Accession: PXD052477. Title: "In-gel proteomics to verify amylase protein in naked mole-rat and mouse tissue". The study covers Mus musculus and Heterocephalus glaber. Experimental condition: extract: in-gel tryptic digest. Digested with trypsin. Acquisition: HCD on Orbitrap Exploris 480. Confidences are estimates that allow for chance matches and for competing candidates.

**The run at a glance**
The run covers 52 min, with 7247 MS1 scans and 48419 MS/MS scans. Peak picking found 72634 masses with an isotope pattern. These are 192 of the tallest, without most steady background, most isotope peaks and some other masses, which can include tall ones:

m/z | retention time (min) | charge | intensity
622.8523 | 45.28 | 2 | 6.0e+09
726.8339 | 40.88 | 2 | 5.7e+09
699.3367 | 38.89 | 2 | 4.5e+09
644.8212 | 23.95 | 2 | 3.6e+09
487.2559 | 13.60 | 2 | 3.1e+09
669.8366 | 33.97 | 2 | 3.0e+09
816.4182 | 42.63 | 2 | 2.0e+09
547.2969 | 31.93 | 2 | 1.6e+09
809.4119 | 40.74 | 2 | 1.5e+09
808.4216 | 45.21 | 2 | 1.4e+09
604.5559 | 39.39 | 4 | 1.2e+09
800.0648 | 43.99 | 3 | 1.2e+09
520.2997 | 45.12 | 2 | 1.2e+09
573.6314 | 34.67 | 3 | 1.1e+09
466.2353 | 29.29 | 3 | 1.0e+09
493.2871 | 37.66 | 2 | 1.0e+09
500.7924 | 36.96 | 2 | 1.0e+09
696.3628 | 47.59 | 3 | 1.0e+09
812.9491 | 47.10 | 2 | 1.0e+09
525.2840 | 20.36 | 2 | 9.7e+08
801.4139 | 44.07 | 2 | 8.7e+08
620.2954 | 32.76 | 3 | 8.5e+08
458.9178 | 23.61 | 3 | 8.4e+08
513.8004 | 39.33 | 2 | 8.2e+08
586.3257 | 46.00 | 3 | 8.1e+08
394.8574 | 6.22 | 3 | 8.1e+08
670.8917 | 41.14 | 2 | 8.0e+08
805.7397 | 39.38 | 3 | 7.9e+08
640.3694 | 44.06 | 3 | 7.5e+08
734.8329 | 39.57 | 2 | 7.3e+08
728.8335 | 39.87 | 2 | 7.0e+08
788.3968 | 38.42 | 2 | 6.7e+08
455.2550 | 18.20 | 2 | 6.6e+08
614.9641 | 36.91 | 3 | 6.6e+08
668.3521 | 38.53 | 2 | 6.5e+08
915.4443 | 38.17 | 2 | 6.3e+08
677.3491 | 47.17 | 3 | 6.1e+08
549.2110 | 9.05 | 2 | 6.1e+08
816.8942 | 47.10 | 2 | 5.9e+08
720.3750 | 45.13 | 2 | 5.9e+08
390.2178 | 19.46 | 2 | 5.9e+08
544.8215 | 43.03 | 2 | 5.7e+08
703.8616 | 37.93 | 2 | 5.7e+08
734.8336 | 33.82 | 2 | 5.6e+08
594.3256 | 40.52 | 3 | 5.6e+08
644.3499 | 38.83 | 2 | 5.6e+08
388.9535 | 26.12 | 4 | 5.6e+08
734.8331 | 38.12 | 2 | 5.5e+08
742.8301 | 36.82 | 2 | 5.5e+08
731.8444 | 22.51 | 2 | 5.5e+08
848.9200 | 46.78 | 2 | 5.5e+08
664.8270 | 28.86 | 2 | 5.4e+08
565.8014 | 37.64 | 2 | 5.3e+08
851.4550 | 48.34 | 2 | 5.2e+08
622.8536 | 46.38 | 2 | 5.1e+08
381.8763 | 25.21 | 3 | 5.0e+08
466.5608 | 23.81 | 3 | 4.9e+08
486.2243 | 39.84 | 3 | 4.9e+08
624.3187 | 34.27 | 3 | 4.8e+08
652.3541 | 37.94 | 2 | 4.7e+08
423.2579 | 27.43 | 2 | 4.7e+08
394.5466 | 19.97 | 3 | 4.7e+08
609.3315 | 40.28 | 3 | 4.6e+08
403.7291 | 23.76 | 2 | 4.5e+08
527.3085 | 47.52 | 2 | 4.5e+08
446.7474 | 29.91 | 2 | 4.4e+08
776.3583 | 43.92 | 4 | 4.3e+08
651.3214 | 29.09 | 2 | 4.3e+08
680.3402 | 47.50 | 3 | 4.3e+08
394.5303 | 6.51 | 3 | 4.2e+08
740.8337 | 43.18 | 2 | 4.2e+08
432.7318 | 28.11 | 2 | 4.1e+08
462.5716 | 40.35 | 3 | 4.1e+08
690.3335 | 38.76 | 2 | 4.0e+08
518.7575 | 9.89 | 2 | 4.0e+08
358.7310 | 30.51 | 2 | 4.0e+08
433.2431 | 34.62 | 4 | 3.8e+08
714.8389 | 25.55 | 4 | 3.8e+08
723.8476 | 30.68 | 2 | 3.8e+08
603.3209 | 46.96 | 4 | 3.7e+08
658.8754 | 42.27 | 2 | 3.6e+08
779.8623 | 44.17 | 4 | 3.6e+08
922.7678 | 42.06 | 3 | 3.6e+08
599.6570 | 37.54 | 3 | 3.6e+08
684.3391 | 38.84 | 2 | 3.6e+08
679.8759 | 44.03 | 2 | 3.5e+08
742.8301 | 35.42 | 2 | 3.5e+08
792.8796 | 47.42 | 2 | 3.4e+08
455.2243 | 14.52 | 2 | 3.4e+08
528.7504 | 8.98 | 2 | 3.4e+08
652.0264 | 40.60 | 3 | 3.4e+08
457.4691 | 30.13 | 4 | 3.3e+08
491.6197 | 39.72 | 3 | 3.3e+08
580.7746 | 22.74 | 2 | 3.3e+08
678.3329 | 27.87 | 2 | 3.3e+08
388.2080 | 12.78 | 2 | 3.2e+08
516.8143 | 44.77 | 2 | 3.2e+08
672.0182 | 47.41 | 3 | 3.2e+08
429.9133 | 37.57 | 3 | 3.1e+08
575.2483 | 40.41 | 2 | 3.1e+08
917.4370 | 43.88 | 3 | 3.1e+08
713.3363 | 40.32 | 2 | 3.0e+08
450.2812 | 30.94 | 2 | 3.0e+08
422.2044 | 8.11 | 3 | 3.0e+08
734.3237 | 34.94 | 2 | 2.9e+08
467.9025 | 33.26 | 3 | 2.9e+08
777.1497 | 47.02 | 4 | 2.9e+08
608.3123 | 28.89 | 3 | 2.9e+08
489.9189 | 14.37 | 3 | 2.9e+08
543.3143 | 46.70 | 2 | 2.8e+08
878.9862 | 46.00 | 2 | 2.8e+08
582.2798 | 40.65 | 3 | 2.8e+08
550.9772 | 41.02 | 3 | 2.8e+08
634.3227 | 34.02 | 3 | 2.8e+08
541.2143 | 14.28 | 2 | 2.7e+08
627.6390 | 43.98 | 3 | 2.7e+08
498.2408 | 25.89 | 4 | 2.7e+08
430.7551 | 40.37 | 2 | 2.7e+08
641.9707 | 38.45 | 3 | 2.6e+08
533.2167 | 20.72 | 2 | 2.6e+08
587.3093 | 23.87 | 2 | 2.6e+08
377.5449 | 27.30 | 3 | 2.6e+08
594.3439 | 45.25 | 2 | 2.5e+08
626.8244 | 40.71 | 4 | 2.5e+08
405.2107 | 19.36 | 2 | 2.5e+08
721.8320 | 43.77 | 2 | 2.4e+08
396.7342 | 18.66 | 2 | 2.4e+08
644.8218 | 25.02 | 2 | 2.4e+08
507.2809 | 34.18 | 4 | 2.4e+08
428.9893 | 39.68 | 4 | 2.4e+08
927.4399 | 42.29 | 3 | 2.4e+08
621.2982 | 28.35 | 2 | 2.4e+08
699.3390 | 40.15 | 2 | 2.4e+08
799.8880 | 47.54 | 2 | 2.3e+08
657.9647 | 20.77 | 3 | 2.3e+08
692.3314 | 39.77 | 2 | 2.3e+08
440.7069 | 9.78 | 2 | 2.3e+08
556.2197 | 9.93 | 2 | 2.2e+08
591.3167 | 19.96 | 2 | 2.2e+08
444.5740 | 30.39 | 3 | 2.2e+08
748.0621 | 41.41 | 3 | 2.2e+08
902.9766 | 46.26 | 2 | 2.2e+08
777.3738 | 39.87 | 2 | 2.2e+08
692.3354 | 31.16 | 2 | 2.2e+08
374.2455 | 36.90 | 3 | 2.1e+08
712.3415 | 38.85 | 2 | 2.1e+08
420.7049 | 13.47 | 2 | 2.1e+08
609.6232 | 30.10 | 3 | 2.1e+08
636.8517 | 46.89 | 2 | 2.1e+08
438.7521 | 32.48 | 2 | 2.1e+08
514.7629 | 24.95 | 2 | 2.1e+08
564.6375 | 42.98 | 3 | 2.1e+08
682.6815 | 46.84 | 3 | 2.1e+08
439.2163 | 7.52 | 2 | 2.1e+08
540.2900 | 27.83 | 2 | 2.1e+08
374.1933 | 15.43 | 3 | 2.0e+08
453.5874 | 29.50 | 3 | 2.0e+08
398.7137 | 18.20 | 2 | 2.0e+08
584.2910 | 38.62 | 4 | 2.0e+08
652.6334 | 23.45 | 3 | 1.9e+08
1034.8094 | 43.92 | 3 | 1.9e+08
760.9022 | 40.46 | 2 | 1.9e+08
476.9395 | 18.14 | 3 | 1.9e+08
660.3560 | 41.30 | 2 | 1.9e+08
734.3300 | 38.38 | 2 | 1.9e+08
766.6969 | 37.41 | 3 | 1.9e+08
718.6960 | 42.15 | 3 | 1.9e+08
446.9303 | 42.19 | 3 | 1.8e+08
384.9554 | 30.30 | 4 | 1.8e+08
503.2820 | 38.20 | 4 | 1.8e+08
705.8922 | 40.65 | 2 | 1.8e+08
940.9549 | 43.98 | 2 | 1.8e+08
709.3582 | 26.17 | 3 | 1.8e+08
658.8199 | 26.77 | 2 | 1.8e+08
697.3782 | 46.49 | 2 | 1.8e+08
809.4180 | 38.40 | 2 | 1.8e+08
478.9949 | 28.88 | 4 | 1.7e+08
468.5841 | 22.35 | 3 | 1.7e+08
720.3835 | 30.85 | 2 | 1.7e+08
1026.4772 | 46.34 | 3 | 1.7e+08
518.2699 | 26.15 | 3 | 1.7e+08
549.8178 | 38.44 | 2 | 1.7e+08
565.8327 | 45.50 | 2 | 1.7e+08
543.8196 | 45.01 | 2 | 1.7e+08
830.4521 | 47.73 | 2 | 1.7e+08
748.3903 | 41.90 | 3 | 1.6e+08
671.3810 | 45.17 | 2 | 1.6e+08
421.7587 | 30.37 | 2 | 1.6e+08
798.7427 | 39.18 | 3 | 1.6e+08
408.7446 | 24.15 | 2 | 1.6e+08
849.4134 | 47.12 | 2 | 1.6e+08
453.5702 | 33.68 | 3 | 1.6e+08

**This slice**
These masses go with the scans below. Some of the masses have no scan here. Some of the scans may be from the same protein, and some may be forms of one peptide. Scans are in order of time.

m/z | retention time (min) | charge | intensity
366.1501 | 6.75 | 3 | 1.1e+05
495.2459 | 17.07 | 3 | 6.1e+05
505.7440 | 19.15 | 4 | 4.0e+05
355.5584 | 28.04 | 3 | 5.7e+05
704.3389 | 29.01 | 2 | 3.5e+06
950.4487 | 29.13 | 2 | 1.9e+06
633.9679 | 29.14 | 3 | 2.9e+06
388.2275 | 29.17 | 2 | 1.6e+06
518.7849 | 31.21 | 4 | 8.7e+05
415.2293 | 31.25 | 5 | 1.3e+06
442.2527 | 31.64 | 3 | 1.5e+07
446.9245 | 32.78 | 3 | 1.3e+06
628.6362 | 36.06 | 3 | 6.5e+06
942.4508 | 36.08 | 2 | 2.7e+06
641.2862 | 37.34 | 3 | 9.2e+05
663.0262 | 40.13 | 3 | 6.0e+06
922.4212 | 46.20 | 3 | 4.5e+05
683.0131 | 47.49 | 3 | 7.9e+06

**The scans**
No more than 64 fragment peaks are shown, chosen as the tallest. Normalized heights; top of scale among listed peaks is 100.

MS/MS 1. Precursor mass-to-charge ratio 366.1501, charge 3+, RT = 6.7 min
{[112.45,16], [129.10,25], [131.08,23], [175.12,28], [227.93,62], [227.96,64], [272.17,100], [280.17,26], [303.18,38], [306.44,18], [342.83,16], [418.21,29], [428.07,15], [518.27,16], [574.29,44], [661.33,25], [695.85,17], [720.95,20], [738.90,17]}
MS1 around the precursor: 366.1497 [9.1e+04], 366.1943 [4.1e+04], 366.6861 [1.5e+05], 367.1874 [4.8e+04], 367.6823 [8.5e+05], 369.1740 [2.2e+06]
Possible identities: none found

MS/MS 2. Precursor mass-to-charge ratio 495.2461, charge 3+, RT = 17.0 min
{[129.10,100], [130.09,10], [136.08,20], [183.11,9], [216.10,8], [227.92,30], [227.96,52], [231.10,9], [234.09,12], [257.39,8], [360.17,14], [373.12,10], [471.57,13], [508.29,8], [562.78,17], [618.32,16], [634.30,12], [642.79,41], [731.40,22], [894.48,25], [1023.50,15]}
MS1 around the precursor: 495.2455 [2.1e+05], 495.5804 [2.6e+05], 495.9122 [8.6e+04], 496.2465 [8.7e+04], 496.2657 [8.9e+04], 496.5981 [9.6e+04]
Possible identities:
1. AKC(+57.02)TEYLDRAEK [99%]
Source protein: Vacuolar protein sorting-associated protein 4B (Vps4b, P46467, Mus musculus)
Fragment ions:
ion	m/z
y1-H2O	129.10
y1-NH3	130.09
Y immonium	136.08
b2-NH3	183.11
int. TE	231.10
b3	360.17
y11+++	471.57
y9++	562.78
y5	618.32
y10-NH3++	634.30
y10++	642.79
y6	731.40
y7	894.48
y8	1023.50

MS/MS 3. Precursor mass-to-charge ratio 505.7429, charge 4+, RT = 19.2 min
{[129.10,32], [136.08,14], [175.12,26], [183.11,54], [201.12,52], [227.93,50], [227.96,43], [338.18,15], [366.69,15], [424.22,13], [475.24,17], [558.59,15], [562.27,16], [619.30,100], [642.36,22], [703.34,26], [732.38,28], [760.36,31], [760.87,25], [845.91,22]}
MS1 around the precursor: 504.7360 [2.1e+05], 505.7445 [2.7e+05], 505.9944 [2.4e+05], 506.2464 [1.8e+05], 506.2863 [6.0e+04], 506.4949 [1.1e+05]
Possible identities:
1. EVTGNNSEREATLGSHYR [99%]
Source protein: FERM domain-containing protein 8 (Frmd8, Q3UFK8, Mus musculus)
Fragment ions:
ion	m/z
Y immonium	136.08
y1	175.12
a2	201.12
y2	338.18
y6++	366.69
y3	475.24
y4	562.27
y5	619.30
y12++	703.34
y6	732.38
y13++	760.36
y15++	845.91

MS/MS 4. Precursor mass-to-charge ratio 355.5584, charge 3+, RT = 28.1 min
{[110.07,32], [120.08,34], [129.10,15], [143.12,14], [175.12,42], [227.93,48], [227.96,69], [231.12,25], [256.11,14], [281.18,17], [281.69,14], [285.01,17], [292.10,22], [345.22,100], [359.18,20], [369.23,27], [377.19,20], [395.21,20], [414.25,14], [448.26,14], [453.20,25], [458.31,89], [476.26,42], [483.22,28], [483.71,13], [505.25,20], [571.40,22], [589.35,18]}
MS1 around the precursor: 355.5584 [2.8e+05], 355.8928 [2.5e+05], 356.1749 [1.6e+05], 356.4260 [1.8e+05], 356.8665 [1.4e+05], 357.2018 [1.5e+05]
Possible identities:
1. EKHVLLGLR [95%]
Source protein: FERM domain-containing protein 8 (Frmd8, Q3UFK8, Mus musculus)
Fragment ions:
ion	m/z
H immonium	110.07
y1	175.12
y3	345.22
b3-H2O	377.19
b3	395.21
y4	458.31
b4-H2O	476.26
y5	571.40
b5-H2O	589.35

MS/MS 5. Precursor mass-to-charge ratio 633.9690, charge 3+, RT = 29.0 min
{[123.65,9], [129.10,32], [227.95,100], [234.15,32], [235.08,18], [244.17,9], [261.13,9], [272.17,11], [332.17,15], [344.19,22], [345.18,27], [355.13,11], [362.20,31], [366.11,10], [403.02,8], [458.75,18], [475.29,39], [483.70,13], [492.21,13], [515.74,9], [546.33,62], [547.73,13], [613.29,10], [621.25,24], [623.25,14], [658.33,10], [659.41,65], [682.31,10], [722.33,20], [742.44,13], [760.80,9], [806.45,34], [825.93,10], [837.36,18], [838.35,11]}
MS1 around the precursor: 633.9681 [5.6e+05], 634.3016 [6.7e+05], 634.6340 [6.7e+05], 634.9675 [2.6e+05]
Possible identities:
1. M(+15.99)SMKEVDEQM(+15.99)LAIQSK [95%]
Source protein: Tubulin beta-3 chain (Tubb3, Q9ERD7, Mus musculus)
Fragment ions:
ion	m/z
y1-H2O	129.10
y2	234.15
b2	235.08
int. M(+15.99)L	261.13
int. M(+15.99)LA	332.17
y3-H2O	344.19
y3-NH3	345.18
y3	362.20
b3	366.11
y8-H2O++	458.75
y4	475.29
b8++	483.70
y5	546.33
b9++	547.73
b10++	621.25
b5	623.25
b6-CH4SO	658.33
y6	659.41
b6	722.33
y7-CH4SO	742.44
y7	806.45

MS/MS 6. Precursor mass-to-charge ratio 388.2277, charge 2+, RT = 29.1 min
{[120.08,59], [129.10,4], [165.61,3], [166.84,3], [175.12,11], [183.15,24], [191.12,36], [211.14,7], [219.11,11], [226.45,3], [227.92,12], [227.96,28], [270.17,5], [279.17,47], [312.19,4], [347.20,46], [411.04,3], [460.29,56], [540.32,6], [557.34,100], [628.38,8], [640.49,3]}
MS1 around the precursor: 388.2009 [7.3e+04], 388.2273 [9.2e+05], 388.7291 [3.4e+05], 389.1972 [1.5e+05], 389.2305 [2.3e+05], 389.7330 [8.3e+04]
Possible identities:
1. FAPLTAR [99%]
Source protein: Tubulin beta-3 chain (Tubb3, Q9ERD7, Mus musculus) (or a close relative)
Fragment ions:
ion	m/z
F immonium	120.08
y1	175.12
int. PL-CO	183.15
a2	191.12
int. PL	211.14
b2	219.11
y5-H2O++	270.17
y5++	279.17
int. PLT	312.19
y3	347.20
y4	460.29
y5-NH3	540.32
y5	557.34
y6	628.38

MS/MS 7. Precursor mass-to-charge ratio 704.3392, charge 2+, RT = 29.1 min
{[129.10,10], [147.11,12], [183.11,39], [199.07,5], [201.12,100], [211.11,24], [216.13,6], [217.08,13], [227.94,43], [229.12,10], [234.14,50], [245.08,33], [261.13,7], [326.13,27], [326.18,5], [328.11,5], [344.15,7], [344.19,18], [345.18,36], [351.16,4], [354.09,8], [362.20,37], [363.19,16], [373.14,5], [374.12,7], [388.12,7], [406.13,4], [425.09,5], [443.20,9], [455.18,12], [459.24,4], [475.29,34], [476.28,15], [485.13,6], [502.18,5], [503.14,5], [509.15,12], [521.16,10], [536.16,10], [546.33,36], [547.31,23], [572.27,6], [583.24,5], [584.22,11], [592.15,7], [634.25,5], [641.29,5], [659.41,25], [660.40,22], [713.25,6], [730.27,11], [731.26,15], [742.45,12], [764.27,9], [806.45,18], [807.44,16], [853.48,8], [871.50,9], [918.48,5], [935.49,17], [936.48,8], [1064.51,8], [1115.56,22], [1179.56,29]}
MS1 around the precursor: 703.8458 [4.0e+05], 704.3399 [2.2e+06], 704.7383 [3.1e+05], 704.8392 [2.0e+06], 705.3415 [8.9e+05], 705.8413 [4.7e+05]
Compared with scan 5, this peptide measures about 492.22 Da lighter. Shared peaks include that scan's y2, y3, y4, y5, y6 and y7.
Possible identities:
1. EVDEQ(+0.98)M(+15.99)LAIQSK [55%]
2. EVDEQM(+15.99)LAIQ(+0.98)SK [25%]
Positional isomers that this scan does not fully resolve.
Source protein: Tubulin beta-3 chain (Tubb3, Q9ERD7, Mus musculus), if the peptide is right
Fragment ions, assuming the first:
ion	m/z
y1-H2O	129.10
y1	147.11
a2	201.12
b2-H2O	211.11
y2-H2O	216.13
int. DE-CO	217.08
b2	229.12
y2	234.14
int. DE	245.08
int. M(+15.99)L	261.13
b3-H2O	326.13
b3	344.15
y3-H2O	344.19
y3-NH3	345.18
y3	362.20
int. DEQ(+0.98)	374.12
int. EQ(+0.98)M(+15.99)-H2O	388.12
int. EQ(+0.98)M(+15.99)	406.13
b4-H2O	455.18
y8-H2O++	459.24
y4	475.29
int. DEQ(+0.98)M(+15.99)	521.16
y5	546.33
b5-H2O	584.22
y6	659.41
b6-H2O	731.26
y7-CH4SO	742.45
y7	806.45
y8-CH4SO	871.50
y8-NH3	918.48
y8	935.49
y9	1064.51
y10-CH4SO	1115.56
y10	1179.56

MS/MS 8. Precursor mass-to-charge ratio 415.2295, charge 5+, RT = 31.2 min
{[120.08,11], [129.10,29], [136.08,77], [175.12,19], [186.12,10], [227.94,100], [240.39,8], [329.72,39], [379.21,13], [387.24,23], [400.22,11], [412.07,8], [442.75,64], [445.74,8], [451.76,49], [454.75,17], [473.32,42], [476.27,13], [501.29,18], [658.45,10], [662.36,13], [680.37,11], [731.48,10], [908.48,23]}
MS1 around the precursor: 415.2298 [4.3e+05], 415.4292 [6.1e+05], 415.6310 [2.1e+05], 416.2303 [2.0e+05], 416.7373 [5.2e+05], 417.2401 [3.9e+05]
Possible identities:
1. IQHLSTIDYVEDGKGIKR [99%]
Source protein: FERM domain-containing protein 8 (Frmd8, Q3UFK8, Mus musculus)
Fragment ions:
ion	m/z
Y immonium	136.08
y1	175.12
int. GK	186.12
y6++	329.72
b3	379.21
y7++	387.24
y8-H2O++	442.75
b8-H2O++	445.74
y8++	451.76
b8++	454.75
y4	473.32
y9++	501.29
y6	658.45
b6-H2O	662.36
b6	680.37
b8	908.48

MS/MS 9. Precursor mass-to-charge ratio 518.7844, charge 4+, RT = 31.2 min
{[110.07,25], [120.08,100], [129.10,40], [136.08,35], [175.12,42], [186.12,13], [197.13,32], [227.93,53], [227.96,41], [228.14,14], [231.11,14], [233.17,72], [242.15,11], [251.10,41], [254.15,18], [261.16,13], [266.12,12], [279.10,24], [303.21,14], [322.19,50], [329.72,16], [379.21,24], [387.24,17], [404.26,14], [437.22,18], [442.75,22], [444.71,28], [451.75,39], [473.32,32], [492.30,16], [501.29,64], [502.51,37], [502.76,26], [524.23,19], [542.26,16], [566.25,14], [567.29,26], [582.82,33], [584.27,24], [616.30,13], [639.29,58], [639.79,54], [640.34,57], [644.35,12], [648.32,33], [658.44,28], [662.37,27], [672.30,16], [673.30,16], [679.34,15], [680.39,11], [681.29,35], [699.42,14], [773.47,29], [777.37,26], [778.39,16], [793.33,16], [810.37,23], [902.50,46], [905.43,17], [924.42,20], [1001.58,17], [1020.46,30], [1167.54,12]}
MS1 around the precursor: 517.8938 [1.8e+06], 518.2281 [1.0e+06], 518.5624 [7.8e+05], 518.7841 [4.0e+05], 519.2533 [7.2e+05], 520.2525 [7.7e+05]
The same neutral mass as scan 8, at another charge and at about the same time. Recurring here: scan 8's b3, y1, y4, y6, y6++, y7++, y8++ and y9++.
Possible identities:
1. IQHLSTIDYVEDGKGIKR [99%]
Source protein: FERM domain-containing protein 8 (Frmd8, Q3UFK8, Mus musculus)
Fragment ions:
ion	m/z
H immonium	110.07
Y immonium	136.08
y1	175.12
b2	242.15
y2	303.21
y6++	329.72
b3	379.21
y7++	387.24
y8-H2O++	442.75
y8++	451.75
y4	473.32
b4	492.30
y9++	501.29
y10++	582.82
y11++	640.34
y6	658.44
b6-H2O	662.37
y7	773.47
y8	902.50
y9	1001.58

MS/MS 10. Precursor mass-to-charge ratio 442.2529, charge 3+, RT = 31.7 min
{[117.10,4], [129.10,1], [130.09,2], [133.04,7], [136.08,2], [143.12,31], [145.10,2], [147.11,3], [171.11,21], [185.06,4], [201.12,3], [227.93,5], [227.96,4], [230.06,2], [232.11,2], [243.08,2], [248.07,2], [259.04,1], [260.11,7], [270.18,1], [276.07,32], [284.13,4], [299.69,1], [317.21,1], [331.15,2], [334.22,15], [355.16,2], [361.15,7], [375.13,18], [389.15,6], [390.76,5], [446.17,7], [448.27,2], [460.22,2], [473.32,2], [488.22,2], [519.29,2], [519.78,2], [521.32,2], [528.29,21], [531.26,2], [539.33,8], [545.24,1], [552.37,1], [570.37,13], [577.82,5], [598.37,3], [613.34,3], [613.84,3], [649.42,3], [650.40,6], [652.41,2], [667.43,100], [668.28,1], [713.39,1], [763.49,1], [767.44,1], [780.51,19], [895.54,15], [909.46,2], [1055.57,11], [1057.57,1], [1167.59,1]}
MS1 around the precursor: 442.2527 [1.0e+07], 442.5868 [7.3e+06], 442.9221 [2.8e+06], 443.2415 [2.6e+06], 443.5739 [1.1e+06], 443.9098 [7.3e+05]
Possible identities:
1. VAVC(+57.02)DIPPRGLK [99%]
Source protein: Tubulin beta-3 chain (Tubb3, Q9ERD7, Mus musculus) (or a close relative)
Fragment ions:
ion	m/z
y1-H2O	129.10
y1-NH3	130.09
C(cam) immonium	133.04
a2	143.12
y1	147.11
b2	171.11
int. VC(+57.02)-CO	232.11
int. C(+57.02)D-CO	248.07
int. VC(+57.02)	260.11
b3	270.18
int. C(+57.02)D	276.07
int. AVC(+57.02)	331.15
y6++	334.22
int. VC(+57.02)D	375.13
int. C(+57.02)DI	389.15
y7++	390.76
int. AVC(+57.02)D	446.17
y8++	448.27
y4	473.32
int. VC(+57.02)DI	488.22
y9-H2O++	519.29
y9-NH3++	519.78
int. PPRGL	521.32
y9++	528.29
b5	545.24
y5	570.37
y10++	577.82
y11++	613.34
y11++ 13C	613.84
y6-NH3	650.40
y6	667.43
y7-NH3	763.49
y7	780.51
y8	895.54
y9	1055.57

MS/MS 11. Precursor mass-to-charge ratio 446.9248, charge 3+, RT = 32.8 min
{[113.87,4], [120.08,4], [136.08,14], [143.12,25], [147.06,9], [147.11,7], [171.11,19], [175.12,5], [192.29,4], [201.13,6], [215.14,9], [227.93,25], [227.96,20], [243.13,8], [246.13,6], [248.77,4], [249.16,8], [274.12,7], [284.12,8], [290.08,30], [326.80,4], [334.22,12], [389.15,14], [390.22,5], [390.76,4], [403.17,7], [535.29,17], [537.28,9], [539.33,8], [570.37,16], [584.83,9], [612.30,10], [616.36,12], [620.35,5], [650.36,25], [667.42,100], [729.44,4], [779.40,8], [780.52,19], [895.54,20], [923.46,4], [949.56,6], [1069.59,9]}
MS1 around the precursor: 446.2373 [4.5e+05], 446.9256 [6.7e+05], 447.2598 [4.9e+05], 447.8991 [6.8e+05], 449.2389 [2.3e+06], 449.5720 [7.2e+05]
Compared with scan 10, this peptide measures about 14.02 Da heavier. The peaks in common include scan 10's b2, y1, y5, y6, y6++, y7, y7++ and y8. Moved by the same mass, divided by the ion's charge: that scan's y9 to 1069.59, y9++ to 535.29, y10++ to 584.83, y11++ to 620.35.
Possible identities:
1. VAVC(+71.04)DIPPRGLK [90%]
Source protein: Tubulin beta-3 chain (Tubb3, Q9ERD7, Mus musculus) (or a close relative)
Fragment ions:
ion	m/z
a2	143.12
y1	147.11
b2	171.11
int. VC(+71.04)-CO	246.13
int. VC(+71.04)	274.12
int. C(+71.04)D	290.08
y6++	334.22
int. VC(+71.04)D	389.15
y7++	390.76
int. C(+71.04)DI	403.17
y9++	535.29
y5	570.37
y10++	584.83
y11++	620.35
y6	667.42
y7	780.52
y8	895.54
y9	1069.59

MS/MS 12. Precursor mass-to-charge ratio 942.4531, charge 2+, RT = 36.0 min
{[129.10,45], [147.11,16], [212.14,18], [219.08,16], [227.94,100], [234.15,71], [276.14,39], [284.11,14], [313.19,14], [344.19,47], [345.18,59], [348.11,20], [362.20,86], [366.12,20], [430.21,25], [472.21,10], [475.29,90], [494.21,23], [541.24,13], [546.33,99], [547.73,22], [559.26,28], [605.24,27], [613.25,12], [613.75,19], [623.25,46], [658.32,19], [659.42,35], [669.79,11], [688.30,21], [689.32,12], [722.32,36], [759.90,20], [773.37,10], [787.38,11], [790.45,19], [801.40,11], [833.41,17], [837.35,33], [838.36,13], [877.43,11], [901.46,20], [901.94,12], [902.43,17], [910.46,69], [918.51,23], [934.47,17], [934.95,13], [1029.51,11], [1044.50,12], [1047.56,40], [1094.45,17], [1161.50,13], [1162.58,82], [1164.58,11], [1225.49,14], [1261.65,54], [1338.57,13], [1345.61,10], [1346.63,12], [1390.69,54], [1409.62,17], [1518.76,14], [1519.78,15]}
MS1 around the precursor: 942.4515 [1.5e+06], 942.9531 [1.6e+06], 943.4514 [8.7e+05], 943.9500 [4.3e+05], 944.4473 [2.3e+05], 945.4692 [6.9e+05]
Relative to scan 5, the neutral mass is about 15.99 Da lighter. The peaks in common include that scan's b5, b6, b9++, y2, y3, y4, y5 and y6. Moved by the same mass, divided by the ion's charge: that scan's b2 to 219.08, b10++ to 613.25, y7 to 790.45.
Possible identities:
1. MSM(+15.99)KEVDEQMLAIQSK [99%]
Source protein: Tubulin beta-3 chain (Tubb3, Q9ERD7, Mus musculus)
Fragment ions:
ion	m/z
y1-H2O	129.10
y1	147.11
b2	219.08
y2	234.15
int. M(+15.99)K	276.14
int. AIQ	313.19
y3-H2O	344.19
y3-NH3	345.18
b3-H2O	348.11
y3	362.20
b3	366.12
b4-CH4SO	430.21
y4	475.29
b4	494.21
y5	546.33
b9++	547.73
b5-CH4SO	559.26
b5-H2O	605.24
b10++	613.25
b5	623.25
b6-CH4SO	658.32
y6	659.42
b11++	669.79
b6	722.32
y13++	759.90
y7	790.45
y14++	833.41
b7	837.35
precursor-CH4SO++	910.46
y8	918.51
y9	1047.56
b9	1094.45
y10	1162.58
b10	1225.49
y11	1261.65
b11	1338.57
b12-CH4SO	1345.61
y12	1390.69
b12	1409.62
y13	1518.76

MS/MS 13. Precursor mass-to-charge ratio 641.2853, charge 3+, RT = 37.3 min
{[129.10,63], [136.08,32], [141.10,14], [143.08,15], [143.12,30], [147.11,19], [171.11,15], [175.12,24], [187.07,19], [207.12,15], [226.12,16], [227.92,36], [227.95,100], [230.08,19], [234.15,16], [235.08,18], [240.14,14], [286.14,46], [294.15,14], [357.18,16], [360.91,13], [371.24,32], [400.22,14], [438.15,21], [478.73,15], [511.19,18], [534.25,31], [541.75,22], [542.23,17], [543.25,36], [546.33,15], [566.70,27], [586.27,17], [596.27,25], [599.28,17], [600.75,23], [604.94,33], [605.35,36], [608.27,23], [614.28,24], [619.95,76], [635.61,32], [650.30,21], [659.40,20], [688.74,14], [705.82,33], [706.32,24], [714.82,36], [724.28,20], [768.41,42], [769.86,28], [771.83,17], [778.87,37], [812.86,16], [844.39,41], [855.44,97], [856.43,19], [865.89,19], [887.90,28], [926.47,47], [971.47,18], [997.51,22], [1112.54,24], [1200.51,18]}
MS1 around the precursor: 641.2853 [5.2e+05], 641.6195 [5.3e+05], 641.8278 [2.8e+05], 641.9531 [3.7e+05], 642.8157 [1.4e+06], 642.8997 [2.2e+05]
Compared with scan 5, the neutral mass is about 21.95 Da heavier. Recurring here: scan 5's b2, y2, y5 and y6.
Possible identities:
1. M(+15.99)SMKEVDEQMLAIQSK + a calcium ion in place of two protons (+37.947 Da) (site open) [90%]
Source protein: Tubulin beta-3 chain (Tubb3, Q9ERD7, Mus musculus)
Fragment ions:
ion	m/z
y1-H2O	129.10
y1	147.11
y2	234.15
b2	235.08
int. AIQS	400.22
y9-H2O++	534.25
y9++	543.25
y5	546.33
b9++	566.70
y10++	600.75
precursor-CH4SO+++	619.95
precursor-NH3+++	635.61
y11++	650.30
y6	659.40
y12-H2O++	705.82
y12-NH3++	706.32
y12++	714.82
b12++	724.28
y13-H2O++	769.86
b13-H2O++	771.83
y13++	778.87
y14++	844.39
y15++	887.90
y10	1200.51

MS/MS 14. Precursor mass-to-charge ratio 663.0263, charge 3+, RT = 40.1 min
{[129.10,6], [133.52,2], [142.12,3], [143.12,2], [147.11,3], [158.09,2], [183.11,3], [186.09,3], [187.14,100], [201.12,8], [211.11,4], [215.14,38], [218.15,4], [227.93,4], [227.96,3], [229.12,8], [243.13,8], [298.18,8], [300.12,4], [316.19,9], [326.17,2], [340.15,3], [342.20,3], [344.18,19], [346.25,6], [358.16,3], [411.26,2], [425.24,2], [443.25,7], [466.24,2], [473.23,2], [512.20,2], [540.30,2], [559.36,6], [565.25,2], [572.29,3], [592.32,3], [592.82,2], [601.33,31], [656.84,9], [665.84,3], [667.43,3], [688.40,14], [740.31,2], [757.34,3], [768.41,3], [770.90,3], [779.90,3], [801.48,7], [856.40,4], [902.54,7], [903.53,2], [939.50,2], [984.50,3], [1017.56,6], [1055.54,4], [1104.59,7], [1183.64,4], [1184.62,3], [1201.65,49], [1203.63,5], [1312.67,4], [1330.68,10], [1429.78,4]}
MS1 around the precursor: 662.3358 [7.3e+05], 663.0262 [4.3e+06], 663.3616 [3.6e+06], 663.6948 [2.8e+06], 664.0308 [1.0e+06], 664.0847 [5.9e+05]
Possible identities:
1. TITLEVEPSDTIENVKAK [99%]
Source protein: Ubiquitin-ribosomal protein eS31 fusion protein (Rps27a, P62983, Mus musculus) (or a close relative)
Fragment ions:
ion	m/z
y1-H2O	129.10
y1	147.11
a2	187.14
y2-NH3	201.12
int. EV-H2O	211.11
b2	215.14
y2	218.15
int. EV	229.12
int. LE	243.13
b3-H2O	298.18
int. PSD	300.12
b3	316.19
int. VEP	326.17
int. EVE-H2O	340.15
int. LEV	342.20
int. TLE	344.18
y3	346.25
int. EVE	358.16
b4-H2O	411.26
y8-NH3++	443.25
b5-H2O	540.30
y5	559.36
y11-H2O++	592.32
y11-NH3++	592.82
y11++	601.33
y12-H2O++	656.84
y12++	665.84
y6	688.40
b7-H2O	768.41
y14-H2O++	770.90
y14++	779.90
y7	801.48
y8	902.54
y9	1017.56
y10	1104.59
y11-H2O	1183.64
y11-NH3	1184.62
y11	1201.65
y12-H2O	1312.67
y12	1330.68

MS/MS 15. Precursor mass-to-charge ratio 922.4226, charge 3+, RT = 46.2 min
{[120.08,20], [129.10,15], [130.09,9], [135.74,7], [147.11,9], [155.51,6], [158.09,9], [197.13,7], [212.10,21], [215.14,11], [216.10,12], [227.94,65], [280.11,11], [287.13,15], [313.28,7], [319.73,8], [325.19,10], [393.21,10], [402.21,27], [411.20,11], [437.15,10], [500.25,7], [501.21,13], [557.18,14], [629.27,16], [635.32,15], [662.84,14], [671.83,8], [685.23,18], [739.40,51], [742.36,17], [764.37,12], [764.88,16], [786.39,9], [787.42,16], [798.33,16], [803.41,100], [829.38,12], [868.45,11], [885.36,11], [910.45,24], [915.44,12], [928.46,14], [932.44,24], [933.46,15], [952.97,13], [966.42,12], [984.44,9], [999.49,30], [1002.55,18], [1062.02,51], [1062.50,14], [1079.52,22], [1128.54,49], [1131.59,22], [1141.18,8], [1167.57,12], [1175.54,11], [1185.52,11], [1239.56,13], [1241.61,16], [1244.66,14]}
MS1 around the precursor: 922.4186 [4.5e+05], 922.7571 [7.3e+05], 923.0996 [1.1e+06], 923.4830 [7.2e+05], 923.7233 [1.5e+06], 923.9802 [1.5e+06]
Possible identities: not identified
Several fragments fit a peptide of similar m/z: AYHEQLSVAEITNAC(+57.02)FEPANQM(+15.99)VK/3 at m/z 922.77, with y1 147.11, b4 501.21, b5 629.27, y5 635.32, y7 803.41, b7 829.38, y8 932.44, b9 999.49, y9 1079.52, y10 1239.56

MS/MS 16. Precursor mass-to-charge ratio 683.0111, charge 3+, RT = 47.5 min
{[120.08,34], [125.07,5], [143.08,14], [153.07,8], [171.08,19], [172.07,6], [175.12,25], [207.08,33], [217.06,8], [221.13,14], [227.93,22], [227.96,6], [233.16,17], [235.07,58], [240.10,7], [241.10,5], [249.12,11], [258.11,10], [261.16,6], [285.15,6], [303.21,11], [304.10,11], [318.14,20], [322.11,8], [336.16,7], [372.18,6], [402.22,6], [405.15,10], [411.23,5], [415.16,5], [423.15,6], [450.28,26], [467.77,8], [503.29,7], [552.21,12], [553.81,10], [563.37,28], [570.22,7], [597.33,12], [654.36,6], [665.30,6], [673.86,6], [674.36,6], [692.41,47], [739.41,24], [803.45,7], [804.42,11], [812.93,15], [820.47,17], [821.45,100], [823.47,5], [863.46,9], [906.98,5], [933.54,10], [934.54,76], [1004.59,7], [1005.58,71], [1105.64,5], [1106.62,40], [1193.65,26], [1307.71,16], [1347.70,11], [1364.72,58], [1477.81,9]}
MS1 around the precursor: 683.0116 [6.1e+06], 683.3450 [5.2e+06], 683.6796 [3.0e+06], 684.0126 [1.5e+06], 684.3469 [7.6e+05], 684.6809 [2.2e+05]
Possible identities:
1. M(+15.99)SSTFIGNSTAIQ(+0.98)ELFKR [99%]
Source protein: Tubulin beta-3 chain (Tubb3, Q9ERD7, Mus musculus)
Fragment ions:
ion	m/z
F immonium	120.08
b2-CH4SO	171.08
int. GN	172.07
y1	175.12
a2	207.08
b2-H2O	217.06
int. TF-CO	221.13
int. FI-CO	233.16
b2	235.07
int. TF	249.12
b3-CH4SO	258.11
int. FI	261.16
int. IGN	285.15
y2	303.21
b3-H2O	304.10
int. STF-H2O	318.14
b3	322.11
int. STF	336.16
y6-H2O++	402.22
b4-H2O	405.15
y6++	411.23
b4	423.15
y3	450.28
y7++	467.77
y8++	503.29
b5-H2O	552.21
y9++	553.81
y4	563.37
b5	570.22
y10++	597.33
y11++	654.36
b6-H2O	665.30
y12-H2O++	673.86
y12-H2O++ 13C	674.36
y5	692.41
y13++	739.41
y6-H2O	803.45
y6-NH3	804.42
y14++	812.93
y6	821.45
y15++	863.46
y16++	906.98
y7	934.54
y8	1005.58
y9	1106.62
y10	1193.65
y11	1307.71
y12-NH3	1347.70
y12	1364.72
y13	1477.81

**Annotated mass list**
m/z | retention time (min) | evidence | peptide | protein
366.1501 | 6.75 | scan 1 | unlabelled | -
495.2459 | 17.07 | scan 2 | AKC(+57.02)TEYLDRAEK | Vps4b
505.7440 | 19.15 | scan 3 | EVTGNNSEREATLGSHYR | Frmd8
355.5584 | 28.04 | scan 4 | EKHVLLGLR | Frmd8
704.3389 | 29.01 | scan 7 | EVDEQ(+0.98)M(+15.99)LAIQSK (uncertain) | Tubb3, if the peptide is right
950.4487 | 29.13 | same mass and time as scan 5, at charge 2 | M(+15.99)SMKEVDEQM(+15.99)LAIQSK | Tubb3
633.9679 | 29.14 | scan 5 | M(+15.99)SMKEVDEQM(+15.99)LAIQSK | Tubb3
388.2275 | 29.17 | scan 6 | FAPLTAR | Tubb3 (or a close relative)
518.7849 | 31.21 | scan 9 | IQHLSTIDYVEDGKGIKR | Frmd8
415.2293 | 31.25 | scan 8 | IQHLSTIDYVEDGKGIKR | Frmd8
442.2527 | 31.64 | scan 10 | VAVC(+57.02)DIPPRGLK | Tubb3 (or a close relative)
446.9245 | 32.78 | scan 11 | VAVC(+71.04)DIPPRGLK | Tubb3 (or a close relative)
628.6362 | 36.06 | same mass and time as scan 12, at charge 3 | MSM(+15.99)KEVDEQMLAIQSK | Tubb3
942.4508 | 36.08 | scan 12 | MSM(+15.99)KEVDEQMLAIQSK | Tubb3
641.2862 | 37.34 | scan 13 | M(+15.99)SMKEVDEQMLAIQSK with a calcium ion in place of two protons (+37.947 Da); the site is not settled | Tubb3
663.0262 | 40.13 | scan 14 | TITLEVEPSDTIENVKAK | Rps27a (or a close relative)
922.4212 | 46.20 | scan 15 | unlabelled | -
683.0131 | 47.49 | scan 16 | M(+15.99)SSTFIGNSTAIQ(+0.98)ELFKR | Tubb3

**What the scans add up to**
- Scans 3, 4, 8 and 9: 3 peptides of FERM domain-containing protein 8 (Frmd8, Q3UFK8, Mus musculus). These scans cover residues 239-256, 309-317 and 415-432 of its 466 residues.
- Scans 5, 6, 10, 11, 12, 13 and 16: 4 peptides of Tubulin beta-3 chain (Tubb3, Q9ERD7, Mus musculus). These scans cover residues 270-276, 321-336 and 351-380 of its 450 residues. 2 of the peptides could also come from a close relative. Scan 7 may belong here too.